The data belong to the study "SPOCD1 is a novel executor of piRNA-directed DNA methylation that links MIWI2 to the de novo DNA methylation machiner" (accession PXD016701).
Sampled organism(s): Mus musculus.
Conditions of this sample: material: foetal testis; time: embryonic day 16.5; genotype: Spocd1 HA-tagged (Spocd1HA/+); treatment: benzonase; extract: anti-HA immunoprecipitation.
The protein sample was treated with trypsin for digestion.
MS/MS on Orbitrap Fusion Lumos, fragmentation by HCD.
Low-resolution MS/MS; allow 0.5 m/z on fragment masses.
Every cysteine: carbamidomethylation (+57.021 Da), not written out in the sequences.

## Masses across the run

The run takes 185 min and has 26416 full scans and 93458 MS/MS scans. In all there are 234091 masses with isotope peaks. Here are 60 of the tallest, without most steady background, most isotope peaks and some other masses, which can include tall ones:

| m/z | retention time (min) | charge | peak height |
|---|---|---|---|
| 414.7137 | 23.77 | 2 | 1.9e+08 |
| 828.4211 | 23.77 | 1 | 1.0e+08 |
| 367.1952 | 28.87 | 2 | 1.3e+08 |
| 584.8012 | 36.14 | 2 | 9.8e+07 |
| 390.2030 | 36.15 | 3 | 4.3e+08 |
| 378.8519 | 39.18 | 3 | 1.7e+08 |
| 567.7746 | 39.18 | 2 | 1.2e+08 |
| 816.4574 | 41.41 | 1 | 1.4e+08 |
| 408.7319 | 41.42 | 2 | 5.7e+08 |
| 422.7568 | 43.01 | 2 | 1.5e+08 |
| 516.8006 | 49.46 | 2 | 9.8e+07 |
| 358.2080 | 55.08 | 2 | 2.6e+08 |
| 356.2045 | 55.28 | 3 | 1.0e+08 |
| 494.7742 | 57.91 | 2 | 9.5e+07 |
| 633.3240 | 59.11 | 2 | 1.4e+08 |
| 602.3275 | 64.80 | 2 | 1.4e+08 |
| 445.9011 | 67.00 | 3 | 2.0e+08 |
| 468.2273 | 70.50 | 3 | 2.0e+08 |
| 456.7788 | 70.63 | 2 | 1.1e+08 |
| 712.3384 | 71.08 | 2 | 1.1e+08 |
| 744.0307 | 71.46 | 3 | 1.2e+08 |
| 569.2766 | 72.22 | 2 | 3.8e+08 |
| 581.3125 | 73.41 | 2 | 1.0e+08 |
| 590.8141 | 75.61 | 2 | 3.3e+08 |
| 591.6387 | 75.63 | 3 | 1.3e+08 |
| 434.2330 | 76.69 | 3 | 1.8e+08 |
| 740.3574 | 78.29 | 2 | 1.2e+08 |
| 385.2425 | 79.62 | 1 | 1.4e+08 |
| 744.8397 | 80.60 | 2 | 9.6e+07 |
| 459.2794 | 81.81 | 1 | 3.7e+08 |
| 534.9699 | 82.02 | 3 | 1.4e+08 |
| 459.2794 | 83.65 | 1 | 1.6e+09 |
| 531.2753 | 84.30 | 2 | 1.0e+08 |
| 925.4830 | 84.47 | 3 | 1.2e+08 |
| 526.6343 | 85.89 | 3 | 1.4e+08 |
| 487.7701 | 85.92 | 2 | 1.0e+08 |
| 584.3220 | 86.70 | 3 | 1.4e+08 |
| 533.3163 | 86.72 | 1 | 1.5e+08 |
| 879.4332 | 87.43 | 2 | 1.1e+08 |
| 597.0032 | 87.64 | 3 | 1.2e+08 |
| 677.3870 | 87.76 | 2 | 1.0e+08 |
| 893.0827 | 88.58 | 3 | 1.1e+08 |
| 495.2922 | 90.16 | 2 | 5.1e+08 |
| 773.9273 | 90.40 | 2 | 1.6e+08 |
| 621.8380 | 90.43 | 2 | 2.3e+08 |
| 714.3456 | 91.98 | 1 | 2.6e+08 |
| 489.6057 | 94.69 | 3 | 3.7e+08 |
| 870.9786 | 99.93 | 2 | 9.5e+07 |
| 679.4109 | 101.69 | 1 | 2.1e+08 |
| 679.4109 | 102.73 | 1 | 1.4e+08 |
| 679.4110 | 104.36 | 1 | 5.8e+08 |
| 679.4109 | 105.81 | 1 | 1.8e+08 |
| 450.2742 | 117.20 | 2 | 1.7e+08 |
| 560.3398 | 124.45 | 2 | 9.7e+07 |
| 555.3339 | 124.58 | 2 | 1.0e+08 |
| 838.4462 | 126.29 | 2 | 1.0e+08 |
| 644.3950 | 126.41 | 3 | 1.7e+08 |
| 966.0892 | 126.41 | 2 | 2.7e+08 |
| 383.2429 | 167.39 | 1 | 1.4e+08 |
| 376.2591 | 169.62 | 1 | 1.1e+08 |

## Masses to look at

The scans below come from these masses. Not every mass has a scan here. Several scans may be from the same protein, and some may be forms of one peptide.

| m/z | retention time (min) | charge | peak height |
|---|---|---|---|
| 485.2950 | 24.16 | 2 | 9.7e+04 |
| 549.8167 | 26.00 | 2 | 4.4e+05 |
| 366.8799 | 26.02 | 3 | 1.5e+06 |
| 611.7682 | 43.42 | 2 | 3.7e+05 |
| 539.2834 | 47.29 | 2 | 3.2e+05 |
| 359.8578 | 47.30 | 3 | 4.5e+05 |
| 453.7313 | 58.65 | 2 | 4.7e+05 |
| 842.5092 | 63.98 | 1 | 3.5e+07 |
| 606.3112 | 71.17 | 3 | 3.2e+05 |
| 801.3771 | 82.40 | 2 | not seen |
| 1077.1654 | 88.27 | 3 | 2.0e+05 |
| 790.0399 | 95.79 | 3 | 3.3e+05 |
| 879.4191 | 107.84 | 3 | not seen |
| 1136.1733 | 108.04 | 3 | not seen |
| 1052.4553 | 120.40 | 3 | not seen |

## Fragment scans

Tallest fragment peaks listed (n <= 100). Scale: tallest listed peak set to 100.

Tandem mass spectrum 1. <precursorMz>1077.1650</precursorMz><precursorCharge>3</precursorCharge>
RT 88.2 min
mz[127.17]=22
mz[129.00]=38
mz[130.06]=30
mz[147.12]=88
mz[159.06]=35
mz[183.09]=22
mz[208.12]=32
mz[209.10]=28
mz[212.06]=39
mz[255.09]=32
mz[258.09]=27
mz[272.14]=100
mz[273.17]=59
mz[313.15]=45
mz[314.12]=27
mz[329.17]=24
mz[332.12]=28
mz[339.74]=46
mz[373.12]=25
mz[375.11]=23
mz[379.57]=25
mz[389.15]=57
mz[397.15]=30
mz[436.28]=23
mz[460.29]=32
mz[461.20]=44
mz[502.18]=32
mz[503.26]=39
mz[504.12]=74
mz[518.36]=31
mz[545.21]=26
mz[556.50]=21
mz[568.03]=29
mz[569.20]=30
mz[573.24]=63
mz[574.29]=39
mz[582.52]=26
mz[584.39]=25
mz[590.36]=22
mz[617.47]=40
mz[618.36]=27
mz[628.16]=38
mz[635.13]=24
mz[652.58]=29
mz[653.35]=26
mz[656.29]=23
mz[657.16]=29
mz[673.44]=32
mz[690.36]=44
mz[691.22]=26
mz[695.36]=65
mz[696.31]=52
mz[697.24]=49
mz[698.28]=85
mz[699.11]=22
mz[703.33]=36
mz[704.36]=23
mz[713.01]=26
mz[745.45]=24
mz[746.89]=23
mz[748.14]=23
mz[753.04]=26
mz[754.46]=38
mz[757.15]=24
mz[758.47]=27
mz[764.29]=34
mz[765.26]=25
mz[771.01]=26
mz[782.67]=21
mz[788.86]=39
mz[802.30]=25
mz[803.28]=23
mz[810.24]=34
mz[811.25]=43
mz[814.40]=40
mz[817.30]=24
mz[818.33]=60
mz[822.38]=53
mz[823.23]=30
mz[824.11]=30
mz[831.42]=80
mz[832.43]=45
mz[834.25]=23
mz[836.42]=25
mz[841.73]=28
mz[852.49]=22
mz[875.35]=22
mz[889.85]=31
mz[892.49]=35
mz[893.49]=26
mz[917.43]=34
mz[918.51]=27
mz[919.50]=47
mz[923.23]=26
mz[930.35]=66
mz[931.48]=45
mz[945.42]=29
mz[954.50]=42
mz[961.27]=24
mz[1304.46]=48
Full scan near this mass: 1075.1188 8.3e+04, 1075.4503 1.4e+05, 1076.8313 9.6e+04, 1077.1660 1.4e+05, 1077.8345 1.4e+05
Candidate: QPTGSDELKIGEWSGPNQPNSSTGAWDNQK with an M+1 precursor, 90%
Ions assigned: 129.00 = y1-H2O+; 147.12 = y1+; 159.06 = imm. W; 258.09 = y2-NH3+; 389.15 = y3+; 504.12 = y4+; 569.20 = b6-NH3+; 690.36 = y5+; 818.33 = y7+; 822.38 = y15++; 841.73 = b16++ or y16-H2O++; 919.50 = y8+; 1304.46 = y12+

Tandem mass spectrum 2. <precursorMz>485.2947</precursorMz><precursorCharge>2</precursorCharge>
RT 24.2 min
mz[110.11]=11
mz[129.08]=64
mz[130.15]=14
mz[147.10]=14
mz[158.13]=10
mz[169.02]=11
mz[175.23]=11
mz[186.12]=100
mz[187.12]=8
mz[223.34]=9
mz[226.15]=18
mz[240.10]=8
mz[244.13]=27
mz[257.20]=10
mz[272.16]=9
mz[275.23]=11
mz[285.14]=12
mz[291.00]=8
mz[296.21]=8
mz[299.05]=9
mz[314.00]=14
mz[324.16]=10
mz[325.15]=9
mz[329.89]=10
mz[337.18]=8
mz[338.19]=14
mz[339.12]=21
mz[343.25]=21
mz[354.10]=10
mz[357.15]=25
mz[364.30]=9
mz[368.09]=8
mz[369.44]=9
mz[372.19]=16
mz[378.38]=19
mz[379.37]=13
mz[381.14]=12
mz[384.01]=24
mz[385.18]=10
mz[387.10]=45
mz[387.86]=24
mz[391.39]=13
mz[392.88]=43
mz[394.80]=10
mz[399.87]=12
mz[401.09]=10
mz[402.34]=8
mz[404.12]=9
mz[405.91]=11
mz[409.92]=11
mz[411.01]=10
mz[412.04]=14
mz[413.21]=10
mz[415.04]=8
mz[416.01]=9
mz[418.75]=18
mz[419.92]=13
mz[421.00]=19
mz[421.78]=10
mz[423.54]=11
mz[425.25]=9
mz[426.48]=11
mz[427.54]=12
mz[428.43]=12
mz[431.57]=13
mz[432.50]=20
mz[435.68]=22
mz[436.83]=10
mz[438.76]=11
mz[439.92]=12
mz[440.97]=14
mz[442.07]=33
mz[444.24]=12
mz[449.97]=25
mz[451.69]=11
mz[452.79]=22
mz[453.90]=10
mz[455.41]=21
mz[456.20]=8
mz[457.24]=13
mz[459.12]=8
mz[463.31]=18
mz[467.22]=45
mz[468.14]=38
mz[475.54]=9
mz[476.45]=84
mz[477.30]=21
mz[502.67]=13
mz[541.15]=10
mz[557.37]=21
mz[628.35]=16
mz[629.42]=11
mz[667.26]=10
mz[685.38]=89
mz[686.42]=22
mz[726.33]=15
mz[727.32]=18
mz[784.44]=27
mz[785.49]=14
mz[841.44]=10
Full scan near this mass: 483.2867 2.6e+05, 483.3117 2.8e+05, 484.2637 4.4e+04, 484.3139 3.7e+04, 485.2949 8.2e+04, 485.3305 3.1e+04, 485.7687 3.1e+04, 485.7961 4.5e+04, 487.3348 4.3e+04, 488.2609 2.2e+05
Candidate: ANVGAGKKPK, 99%
Ions assigned: 129.08 = y1-H2O+; 147.10 = y1+; 158.13 = a2+; 169.02 = b2-NH3+; 186.12 = b2+; 226.15 = y2-H2O+; 244.13 = y2+; 257.20 = a3+; 285.14 = b3+; 324.16 = b4-H2O+; 372.19 = y3+; 392.88 = y8++; 476.45 = parent-H2O++; 557.37 = y5+; 628.35 = y6+; 685.38 = y7+; 686.42 = y7+ iso1; 726.33 = b8+; 784.44 = y8+; 785.49 = y8+ iso1

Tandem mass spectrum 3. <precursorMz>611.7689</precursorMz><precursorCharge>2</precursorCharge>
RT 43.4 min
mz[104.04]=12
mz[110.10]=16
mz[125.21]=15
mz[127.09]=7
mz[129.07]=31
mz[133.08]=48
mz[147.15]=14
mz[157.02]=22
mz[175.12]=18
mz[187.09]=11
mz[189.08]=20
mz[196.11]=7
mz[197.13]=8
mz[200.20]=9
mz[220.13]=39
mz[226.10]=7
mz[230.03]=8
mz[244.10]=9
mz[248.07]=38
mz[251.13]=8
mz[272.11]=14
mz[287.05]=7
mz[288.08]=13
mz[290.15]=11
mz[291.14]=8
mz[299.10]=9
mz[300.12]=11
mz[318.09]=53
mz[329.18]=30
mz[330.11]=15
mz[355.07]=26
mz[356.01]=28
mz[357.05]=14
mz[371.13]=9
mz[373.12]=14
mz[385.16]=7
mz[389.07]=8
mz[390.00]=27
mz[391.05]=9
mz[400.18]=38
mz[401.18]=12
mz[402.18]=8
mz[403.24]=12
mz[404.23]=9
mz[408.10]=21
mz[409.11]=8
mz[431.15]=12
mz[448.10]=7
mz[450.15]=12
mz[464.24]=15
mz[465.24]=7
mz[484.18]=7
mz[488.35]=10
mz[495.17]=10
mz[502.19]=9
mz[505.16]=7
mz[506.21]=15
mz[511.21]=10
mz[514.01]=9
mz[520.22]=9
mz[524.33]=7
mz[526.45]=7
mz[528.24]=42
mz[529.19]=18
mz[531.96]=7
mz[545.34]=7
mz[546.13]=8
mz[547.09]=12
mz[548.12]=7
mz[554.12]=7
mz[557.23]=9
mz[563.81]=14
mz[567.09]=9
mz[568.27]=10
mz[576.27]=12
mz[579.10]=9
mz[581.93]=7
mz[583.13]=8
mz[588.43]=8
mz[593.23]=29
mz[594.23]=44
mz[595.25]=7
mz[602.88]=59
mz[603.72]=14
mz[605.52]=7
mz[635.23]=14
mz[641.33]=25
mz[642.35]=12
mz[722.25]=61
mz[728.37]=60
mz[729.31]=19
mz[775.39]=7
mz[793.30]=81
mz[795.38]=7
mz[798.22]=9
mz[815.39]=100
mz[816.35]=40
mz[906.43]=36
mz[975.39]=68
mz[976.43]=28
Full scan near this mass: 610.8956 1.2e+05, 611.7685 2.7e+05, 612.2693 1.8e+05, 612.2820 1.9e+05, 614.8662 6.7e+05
Candidate: CSCSSLQAGPR, 99%
Ions assigned: 133.08 = a1+; 157.02 = y1-H2O+; 175.12 = y1+; 220.13 = a2+; 230.03 = b2-H2O+; 248.07 = b2+; 272.11 = y2+; 329.18 = y3+; 390.00 = b3-H2O+; 391.05 = b3-H2O+ iso1; 400.18 = y4+; 401.18 = y4+ iso1; 408.10 = b3+; 409.11 = b3+ iso1; 488.35 = y9++; 495.17 = b4+; 511.21 = y5-NH3+; 528.24 = y5+; 529.19 = y5+ iso1; 531.96 = y10++; 554.12 = a5+; 602.88 = parent-H2O++; 641.33 = y6+; 642.35 = y6+ iso1; 728.37 = y7+; 729.31 = y7+ iso1; 815.39 = y8+; 816.35 = y8+ iso1; 975.39 = y9+; 976.43 = y9+ iso1

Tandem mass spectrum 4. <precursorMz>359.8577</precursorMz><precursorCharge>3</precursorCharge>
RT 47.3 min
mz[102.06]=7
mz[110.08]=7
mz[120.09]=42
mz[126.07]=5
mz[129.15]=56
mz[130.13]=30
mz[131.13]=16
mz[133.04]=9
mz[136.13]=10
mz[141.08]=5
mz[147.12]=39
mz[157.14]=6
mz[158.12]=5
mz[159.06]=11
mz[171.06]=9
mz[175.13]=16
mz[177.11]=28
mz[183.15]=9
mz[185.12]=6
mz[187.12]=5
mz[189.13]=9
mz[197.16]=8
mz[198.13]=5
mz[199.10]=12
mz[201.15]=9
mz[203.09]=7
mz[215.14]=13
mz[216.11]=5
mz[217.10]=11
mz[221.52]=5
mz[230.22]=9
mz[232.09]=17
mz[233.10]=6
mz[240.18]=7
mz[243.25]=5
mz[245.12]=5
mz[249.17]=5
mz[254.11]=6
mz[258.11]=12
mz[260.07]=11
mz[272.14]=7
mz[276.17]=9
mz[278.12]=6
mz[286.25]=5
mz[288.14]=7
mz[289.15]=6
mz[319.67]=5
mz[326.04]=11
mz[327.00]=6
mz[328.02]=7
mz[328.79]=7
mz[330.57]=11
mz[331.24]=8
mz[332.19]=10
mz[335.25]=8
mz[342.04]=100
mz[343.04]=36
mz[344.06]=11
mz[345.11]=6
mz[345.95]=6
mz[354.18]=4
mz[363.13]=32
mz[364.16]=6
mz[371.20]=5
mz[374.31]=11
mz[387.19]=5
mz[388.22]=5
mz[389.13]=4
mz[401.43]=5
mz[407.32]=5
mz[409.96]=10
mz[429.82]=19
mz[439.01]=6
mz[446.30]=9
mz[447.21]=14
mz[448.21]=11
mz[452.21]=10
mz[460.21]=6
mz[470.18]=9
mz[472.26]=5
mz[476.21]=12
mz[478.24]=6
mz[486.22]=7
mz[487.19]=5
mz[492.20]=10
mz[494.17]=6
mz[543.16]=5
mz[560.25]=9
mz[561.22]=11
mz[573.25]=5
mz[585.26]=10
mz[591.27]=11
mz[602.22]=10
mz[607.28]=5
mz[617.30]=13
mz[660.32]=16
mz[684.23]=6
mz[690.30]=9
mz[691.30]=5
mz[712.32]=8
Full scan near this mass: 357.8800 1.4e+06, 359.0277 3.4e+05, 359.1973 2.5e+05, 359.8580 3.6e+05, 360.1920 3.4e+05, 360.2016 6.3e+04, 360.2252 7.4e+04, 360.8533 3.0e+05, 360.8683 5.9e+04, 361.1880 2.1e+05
Candidate: SSGWSIEALK, 90%; or CVKVDLSEK, 5%
Ions assigned (top candidate): 129.15 = y1-H2O+; 147.12 = y1+; 159.06 = imm. W; 175.13 = b2+; 232.09 = b3+; 260.07 = y2+; 331.24 = y3+; 374.31 = b7++; 409.96 = b8++; 452.21 = y8++; 460.21 = y4+; 660.32 = y6+

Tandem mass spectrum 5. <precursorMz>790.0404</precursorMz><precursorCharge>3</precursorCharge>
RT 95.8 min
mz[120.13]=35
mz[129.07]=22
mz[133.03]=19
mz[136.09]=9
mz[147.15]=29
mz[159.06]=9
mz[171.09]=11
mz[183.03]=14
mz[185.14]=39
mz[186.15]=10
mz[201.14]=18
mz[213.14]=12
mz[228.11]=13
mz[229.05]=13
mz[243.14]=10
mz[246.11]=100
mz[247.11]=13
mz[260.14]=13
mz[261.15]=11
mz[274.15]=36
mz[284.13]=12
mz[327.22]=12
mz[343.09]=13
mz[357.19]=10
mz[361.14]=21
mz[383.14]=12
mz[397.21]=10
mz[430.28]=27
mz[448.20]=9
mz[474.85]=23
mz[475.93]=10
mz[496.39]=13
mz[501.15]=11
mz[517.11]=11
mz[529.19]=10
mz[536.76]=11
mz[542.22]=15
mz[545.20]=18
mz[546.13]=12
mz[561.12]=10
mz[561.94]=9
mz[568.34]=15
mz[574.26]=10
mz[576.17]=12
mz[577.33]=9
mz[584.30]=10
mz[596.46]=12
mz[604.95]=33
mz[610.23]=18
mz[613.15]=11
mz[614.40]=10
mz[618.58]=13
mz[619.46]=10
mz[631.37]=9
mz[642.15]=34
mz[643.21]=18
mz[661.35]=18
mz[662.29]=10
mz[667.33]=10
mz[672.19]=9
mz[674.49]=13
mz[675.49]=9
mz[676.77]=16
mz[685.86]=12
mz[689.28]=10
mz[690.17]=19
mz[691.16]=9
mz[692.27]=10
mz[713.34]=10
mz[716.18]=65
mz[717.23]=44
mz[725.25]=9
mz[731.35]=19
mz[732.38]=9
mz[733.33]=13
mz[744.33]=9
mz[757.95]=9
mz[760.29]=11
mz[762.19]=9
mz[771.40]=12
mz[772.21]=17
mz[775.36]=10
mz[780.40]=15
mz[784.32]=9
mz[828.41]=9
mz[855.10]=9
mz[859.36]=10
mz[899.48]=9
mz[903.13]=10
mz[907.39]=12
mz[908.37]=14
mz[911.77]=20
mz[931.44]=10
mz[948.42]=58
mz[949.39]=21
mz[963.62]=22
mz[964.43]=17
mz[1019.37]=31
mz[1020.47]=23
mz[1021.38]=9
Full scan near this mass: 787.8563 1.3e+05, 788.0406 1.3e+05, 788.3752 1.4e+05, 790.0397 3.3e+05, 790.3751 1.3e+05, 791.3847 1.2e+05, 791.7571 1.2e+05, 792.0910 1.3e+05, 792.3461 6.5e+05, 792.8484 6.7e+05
Candidate: CISWNKDQGFIACGGEDGLLK, 99%
Ions assigned: 120.13 = imm. F; 133.03 = a1+; 147.15 = y1+; 159.06 = imm. W; 246.11 = a2+; 260.14 = y2+; 274.15 = b2+; 343.09 = b3-H2O+; 361.14 = b3+; 430.28 = y4+; 529.19 = b4-H2O+; 545.20 = y5+ or b9++; 661.35 = b5+; 662.29 = b5+ iso1; 674.49 = y6+; 731.35 = y7+; 732.38 = y7+ iso1; 771.40 = y8-NH3+ or b6-H2O+; 948.42 = y9+; 949.39 = y9+ iso1; 1019.37 = y10+; 1020.47 = y10+ iso1

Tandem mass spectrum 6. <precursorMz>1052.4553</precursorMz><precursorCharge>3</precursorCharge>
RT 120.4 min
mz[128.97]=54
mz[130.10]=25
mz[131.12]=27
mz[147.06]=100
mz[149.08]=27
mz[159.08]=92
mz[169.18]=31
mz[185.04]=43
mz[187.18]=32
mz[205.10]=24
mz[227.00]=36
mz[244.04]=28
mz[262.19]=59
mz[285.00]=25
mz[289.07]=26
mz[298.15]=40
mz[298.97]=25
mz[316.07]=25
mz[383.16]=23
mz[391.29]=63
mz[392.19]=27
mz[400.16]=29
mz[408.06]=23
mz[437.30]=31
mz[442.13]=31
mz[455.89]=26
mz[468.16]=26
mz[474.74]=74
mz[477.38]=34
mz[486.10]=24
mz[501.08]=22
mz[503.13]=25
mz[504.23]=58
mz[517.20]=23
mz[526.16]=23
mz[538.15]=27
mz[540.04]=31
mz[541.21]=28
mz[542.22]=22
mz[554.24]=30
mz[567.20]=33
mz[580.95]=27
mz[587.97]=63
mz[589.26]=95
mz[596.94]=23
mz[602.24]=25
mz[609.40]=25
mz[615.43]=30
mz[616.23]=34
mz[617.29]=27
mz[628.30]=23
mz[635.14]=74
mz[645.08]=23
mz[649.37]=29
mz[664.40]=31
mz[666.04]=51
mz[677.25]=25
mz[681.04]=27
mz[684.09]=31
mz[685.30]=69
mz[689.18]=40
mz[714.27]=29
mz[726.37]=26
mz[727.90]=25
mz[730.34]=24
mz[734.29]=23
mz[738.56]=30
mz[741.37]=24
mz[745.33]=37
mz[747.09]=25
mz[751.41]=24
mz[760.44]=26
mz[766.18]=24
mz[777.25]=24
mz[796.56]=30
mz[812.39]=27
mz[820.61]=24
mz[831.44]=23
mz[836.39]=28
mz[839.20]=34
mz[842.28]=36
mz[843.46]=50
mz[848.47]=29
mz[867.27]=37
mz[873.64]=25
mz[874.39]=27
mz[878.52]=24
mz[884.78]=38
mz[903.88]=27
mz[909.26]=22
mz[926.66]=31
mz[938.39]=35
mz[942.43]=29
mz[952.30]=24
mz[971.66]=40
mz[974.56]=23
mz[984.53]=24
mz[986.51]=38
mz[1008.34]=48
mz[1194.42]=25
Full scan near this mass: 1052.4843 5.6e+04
Candidate: none found

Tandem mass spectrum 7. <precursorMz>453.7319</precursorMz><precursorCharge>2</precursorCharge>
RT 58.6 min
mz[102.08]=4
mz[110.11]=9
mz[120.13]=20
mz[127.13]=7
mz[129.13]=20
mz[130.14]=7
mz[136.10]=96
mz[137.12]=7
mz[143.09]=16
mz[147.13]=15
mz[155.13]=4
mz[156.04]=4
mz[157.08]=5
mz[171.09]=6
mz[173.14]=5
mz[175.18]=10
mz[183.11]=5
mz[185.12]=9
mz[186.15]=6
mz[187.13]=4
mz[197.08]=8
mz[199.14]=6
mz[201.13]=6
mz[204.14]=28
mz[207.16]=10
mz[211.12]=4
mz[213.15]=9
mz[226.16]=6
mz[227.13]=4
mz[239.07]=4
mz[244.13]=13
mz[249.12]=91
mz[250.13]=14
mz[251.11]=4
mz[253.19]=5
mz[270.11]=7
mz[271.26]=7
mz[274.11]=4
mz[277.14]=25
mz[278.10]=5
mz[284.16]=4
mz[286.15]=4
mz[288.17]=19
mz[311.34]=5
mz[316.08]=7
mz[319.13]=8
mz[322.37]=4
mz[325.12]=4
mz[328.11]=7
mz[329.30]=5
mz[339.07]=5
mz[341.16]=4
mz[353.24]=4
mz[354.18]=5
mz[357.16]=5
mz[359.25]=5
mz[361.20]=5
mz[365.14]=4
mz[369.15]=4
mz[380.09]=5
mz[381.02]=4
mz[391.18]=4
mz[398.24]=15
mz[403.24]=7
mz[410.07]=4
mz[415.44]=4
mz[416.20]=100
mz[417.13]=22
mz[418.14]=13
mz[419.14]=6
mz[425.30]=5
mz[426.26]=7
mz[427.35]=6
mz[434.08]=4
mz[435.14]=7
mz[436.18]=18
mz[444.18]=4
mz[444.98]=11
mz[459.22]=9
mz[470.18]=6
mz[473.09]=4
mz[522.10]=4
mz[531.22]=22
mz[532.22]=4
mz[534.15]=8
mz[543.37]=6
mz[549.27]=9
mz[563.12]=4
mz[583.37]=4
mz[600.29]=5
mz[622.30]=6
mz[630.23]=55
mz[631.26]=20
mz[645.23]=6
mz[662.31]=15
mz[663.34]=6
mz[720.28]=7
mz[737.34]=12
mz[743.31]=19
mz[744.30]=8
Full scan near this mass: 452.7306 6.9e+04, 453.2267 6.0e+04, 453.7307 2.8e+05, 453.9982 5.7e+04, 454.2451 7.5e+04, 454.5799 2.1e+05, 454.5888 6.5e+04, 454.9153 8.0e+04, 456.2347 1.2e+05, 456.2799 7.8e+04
Candidate: YLVDPDGK, 99%
Ions assigned: 129.13 = y1-H2O+; 147.13 = y1+; 204.14 = y2+; 249.12 = a2+; 277.14 = b2+; 319.13 = y3+; 398.24 = y4-H2O+; 416.20 = y4+; 417.13 = y4+ iso1; 444.98 = parent-H2O++; 531.22 = y5+; 532.22 = y5+ iso1; 630.23 = y6+; 631.26 = y6+ iso1; 743.31 = y7+; 744.30 = y7+ iso1

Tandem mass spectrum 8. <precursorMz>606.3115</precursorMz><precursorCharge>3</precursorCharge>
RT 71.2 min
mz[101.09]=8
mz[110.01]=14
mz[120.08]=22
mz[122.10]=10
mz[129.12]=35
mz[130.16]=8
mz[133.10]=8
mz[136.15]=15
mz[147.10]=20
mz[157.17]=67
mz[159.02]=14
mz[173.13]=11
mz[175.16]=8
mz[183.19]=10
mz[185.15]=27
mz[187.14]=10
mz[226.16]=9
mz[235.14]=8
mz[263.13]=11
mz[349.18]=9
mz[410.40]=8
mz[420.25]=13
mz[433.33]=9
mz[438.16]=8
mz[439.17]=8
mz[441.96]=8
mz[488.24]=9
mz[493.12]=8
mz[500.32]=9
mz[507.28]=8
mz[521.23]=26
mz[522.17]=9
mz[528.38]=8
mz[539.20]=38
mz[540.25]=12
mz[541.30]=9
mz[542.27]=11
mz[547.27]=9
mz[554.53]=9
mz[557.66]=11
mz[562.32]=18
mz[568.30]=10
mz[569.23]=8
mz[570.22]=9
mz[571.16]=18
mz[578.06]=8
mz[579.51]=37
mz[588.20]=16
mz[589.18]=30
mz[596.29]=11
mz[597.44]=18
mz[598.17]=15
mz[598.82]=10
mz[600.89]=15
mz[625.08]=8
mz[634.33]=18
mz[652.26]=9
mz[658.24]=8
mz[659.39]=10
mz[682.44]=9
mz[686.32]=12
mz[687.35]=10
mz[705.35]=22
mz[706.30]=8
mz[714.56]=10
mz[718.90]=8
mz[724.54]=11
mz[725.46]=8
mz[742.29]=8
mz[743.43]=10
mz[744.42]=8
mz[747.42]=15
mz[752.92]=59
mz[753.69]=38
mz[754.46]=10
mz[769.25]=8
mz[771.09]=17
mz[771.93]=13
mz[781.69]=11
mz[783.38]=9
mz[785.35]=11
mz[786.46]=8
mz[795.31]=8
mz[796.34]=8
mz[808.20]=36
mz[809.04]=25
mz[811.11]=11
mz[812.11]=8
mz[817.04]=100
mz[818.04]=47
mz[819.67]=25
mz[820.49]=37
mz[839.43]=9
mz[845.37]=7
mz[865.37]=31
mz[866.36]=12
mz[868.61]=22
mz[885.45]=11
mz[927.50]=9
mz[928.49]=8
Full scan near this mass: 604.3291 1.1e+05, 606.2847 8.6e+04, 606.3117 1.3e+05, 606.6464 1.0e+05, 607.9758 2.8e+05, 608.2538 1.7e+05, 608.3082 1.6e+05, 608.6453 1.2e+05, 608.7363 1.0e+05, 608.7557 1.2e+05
Candidate: AIQGTRDPICAITASDK, 99%
Ions assigned: 129.12 = y1-H2O+; 147.10 = y1+; 157.17 = a2+; 185.15 = b2+; 349.18 = y3+; 420.25 = y4+ or b8++; 433.33 = y8++; 521.23 = y5+; 522.17 = y5+ iso1; 634.33 = y6+; 705.35 = y7+; 706.30 = y7+ iso1; 724.54 = y13++; 742.29 = b7+; 752.92 = y14++; 817.04 = y15++; 839.43 = b8+; 865.37 = y8+; 866.36 = y8+ iso1

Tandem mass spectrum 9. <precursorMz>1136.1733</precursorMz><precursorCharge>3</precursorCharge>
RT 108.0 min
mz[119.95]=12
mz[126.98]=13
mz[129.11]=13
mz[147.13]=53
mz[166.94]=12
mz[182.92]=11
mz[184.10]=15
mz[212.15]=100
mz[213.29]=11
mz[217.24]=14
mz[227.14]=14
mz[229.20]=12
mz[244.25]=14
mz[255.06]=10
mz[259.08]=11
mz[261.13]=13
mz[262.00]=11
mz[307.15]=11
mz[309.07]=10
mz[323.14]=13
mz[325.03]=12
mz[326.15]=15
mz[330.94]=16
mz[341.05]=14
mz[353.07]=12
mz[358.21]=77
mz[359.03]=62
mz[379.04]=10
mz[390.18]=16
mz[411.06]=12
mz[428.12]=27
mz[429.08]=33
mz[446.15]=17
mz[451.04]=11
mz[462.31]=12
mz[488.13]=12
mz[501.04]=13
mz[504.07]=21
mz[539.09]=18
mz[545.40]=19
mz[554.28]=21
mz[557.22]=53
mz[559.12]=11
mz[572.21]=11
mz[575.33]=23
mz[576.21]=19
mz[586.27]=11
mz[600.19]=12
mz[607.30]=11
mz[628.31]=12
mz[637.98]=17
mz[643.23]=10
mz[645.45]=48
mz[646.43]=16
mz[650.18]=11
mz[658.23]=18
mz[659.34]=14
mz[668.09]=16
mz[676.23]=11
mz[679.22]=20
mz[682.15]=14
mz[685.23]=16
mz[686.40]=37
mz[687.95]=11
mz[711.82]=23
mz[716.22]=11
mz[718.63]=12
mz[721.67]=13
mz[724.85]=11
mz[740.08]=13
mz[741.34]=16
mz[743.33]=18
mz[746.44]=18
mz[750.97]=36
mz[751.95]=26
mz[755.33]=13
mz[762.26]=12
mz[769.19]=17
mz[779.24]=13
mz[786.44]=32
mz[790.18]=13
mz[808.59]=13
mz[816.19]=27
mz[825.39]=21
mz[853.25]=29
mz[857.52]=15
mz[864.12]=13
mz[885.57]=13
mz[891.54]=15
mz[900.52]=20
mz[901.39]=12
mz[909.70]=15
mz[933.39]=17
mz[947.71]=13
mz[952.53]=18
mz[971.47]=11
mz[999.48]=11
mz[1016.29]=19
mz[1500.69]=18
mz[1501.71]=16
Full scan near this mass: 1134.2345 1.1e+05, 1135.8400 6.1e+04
Candidate: IGEFCM[+15.9949]VYSEVPNFSEPNPEYNTQQAPNK with an M+1 precursor, 90%
Ions assigned: 119.95 = imm. F; 129.11 = y1-H2O+; 147.13 = y1+; 261.13 = y2+; 358.21 = y3+; 429.08 = y4+; 557.22 = y5+; 607.30 = b5+; 645.45 = y11++; 685.23 = y6+; 750.97 = y13++; 786.44 = y7+; 853.25 = b7+; 900.52 = y8+; 901.39 = y8+ iso1; 1016.29 = b8+; 1500.69 = y13+; 1501.71 = y13+ iso1

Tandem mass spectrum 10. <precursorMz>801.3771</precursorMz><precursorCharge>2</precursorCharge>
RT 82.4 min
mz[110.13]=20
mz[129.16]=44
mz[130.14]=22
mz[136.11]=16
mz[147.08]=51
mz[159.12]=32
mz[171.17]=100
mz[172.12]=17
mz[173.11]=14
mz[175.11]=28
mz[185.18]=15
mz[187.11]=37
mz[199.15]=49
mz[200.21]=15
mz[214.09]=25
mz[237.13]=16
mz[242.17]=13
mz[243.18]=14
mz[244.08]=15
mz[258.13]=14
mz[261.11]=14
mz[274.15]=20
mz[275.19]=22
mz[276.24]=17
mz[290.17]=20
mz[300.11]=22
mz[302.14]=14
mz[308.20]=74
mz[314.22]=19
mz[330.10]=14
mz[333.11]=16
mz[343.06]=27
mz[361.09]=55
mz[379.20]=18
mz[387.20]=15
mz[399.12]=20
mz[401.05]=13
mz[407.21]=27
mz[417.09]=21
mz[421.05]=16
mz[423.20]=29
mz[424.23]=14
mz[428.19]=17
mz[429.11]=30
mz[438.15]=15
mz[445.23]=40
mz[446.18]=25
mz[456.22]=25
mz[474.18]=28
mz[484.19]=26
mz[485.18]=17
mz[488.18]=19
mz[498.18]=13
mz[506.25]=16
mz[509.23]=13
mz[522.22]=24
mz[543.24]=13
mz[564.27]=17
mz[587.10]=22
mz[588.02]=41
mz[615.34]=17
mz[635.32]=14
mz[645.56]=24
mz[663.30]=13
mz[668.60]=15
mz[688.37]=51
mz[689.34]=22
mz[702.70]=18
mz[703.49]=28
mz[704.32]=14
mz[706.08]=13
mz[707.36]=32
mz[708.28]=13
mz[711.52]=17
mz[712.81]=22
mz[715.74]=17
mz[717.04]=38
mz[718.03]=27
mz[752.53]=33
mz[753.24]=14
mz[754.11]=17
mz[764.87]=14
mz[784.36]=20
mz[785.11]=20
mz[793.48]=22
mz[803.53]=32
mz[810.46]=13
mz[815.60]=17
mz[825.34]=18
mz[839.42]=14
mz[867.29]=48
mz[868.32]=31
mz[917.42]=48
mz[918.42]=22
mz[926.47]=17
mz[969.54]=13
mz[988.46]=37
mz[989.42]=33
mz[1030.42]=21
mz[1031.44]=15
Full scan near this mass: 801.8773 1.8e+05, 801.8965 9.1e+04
Candidate: unassigned

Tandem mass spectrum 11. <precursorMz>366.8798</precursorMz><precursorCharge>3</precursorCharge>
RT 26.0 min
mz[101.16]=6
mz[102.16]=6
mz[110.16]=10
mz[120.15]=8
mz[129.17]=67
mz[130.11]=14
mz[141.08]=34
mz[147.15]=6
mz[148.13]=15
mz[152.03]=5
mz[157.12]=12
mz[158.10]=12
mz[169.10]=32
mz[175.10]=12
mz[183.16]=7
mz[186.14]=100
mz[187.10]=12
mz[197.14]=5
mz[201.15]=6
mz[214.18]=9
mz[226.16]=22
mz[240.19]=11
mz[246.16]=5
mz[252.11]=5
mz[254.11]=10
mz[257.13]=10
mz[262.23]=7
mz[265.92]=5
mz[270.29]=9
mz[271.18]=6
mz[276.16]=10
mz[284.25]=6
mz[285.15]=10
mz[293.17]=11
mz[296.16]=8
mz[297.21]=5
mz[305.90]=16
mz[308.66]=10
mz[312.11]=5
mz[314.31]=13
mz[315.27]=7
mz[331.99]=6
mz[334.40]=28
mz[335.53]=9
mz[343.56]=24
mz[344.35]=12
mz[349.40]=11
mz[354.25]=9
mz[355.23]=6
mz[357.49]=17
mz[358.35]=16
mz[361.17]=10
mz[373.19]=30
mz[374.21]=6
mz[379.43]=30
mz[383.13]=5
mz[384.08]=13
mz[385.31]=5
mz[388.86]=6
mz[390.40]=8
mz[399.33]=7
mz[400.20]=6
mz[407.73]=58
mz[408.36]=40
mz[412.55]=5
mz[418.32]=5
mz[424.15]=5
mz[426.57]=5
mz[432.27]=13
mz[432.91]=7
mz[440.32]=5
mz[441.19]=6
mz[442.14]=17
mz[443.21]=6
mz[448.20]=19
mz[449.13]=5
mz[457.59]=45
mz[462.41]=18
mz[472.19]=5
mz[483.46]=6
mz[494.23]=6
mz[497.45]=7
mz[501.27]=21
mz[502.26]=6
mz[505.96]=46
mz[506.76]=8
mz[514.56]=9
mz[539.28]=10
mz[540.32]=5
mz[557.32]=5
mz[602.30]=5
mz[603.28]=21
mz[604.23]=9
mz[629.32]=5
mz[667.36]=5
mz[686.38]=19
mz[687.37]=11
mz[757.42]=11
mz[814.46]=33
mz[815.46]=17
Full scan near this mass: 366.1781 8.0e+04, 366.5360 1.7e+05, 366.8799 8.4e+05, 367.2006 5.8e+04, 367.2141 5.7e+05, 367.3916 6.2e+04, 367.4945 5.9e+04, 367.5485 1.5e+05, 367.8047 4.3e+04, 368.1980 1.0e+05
Relative to scan 2, this peptide measures about 129.04 Da heavier. Recurring here: scan 2's b2+ and b3+. Shifted by that mass: that scan's y1+ to 276.16 (y2+ here), y2+ to 373.19 (y3+ here), y3+ to 501.27 (y4+ here), y5+ to 686.38 (y6+ here), y6+ to 757.42 (y7+ here).
Candidate: ANVGAGKKPKE, 99%
Ions assigned: 148.13 = y1+; 186.14 = b2+; 257.13 = a3+; 276.16 = y2+; 285.15 = b3+; 343.56 = y6++ or y10+++; 361.17 = parent-H2O+++; 373.19 = y3+; 374.21 = y3+ iso1; 379.43 = y7++; 407.73 = y8++; 457.59 = y9++; 501.27 = y4+; 502.26 = y4+ iso1; 514.56 = y10++; 629.32 = y5+; 686.38 = y6+; 687.37 = y6+ iso1; 757.42 = y7+; 814.46 = y8+; 815.46 = y8+ iso1

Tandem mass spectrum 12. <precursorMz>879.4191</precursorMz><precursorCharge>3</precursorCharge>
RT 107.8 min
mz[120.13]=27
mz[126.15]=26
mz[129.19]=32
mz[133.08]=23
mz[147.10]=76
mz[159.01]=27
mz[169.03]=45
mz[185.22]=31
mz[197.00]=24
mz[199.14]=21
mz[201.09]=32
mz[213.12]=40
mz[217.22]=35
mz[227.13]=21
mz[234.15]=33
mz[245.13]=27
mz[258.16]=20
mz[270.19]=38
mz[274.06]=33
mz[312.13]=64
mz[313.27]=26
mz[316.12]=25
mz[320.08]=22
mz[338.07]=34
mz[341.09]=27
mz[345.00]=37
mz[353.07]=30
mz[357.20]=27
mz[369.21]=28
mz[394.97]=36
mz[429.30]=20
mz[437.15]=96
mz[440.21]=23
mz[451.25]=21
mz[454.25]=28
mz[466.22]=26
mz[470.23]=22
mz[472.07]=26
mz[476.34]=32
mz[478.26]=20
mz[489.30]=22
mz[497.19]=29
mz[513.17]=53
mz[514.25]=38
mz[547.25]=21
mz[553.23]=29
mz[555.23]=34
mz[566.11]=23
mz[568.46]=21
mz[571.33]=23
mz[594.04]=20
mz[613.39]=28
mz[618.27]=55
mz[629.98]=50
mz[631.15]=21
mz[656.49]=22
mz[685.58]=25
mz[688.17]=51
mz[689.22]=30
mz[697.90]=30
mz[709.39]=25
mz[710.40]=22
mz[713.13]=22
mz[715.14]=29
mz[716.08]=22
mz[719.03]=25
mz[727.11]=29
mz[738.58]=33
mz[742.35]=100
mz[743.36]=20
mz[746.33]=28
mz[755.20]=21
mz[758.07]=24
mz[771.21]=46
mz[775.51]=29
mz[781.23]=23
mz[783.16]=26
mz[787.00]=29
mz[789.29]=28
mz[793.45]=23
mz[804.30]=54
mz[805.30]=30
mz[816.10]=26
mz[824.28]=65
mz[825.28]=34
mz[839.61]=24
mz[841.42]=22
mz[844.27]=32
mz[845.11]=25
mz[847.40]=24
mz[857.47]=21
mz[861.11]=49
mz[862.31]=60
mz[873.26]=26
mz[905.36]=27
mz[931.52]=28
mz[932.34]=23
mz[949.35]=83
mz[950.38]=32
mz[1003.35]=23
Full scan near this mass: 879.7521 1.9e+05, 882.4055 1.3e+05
Candidate: HAEVPPGTCPVDPFEAQWAALESK, 99%
Ions assigned: 120.13 = imm. F; 147.10 = y1+; 159.01 = imm. W; 234.15 = y2+; 316.12 = b6++; 320.08 = b3-H2O+; 338.07 = b3+; 437.15 = b4+; 476.34 = y4+; 547.25 = y5+; 618.27 = y6+; 746.33 = y13++; 789.29 = b8+; 804.30 = y7+; 805.30 = y7+ iso1; 844.27 = y15++; 949.35 = b9+; 950.38 = b9+ iso1; 1003.35 = y18++ or y9+

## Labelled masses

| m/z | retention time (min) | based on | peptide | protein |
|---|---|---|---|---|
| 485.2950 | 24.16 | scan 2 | ANVGAGKKPK | Rps24 |
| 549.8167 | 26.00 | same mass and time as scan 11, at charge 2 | ANVGAGKKPKE | Rps24 |
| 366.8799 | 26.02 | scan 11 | ANVGAGKKPKE | Rps24 |
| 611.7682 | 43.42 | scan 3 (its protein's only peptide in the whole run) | CSCSSLQAGPR | Klhdc8b (rests on one peptide) |
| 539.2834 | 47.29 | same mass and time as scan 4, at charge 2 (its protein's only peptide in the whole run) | SSGWSIEALK | Bdh1 (rests on one peptide) |
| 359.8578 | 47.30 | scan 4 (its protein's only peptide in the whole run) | SSGWSIEALK | Bdh1 (rests on one peptide) |
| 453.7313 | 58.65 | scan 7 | YLVDPDGK | Gpx7 |
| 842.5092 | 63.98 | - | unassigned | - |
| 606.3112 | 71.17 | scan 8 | AIQGTRDPICAITASDK | Wdr35 |
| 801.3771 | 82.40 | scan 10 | unassigned | - |
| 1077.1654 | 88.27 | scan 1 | QPTGSDELKIGEWSGPNQPNSSTGAWDNQK with an M+1 precursor | Tnrc6b |
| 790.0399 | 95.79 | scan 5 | CISWNKDQGFIACGGEDGLLK | Wdr35 |
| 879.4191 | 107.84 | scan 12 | HAEVPPGTCPVDPFEAQWAALESK | Numb |
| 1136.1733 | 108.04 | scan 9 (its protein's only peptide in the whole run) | IGEFCM[+15.9949]VYSEVPNFSEPNPEYNTQQAPNK with an M+1 precursor | Nabp2 (rests on one peptide) |
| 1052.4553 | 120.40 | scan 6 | unassigned | - |

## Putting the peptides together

- Scans 2 and 11: 2 peptides of Small ribosomal subunit protein eS24 (Rps24, P62849). These scans cover residues 123-133 of its 133 residues.
- Scans 5 and 8: 2 peptides of WD repeat-containing protein 35 (Wdr35, Q8BND3). These scans cover residues 19-39 and 499-515 of its 1181 residues.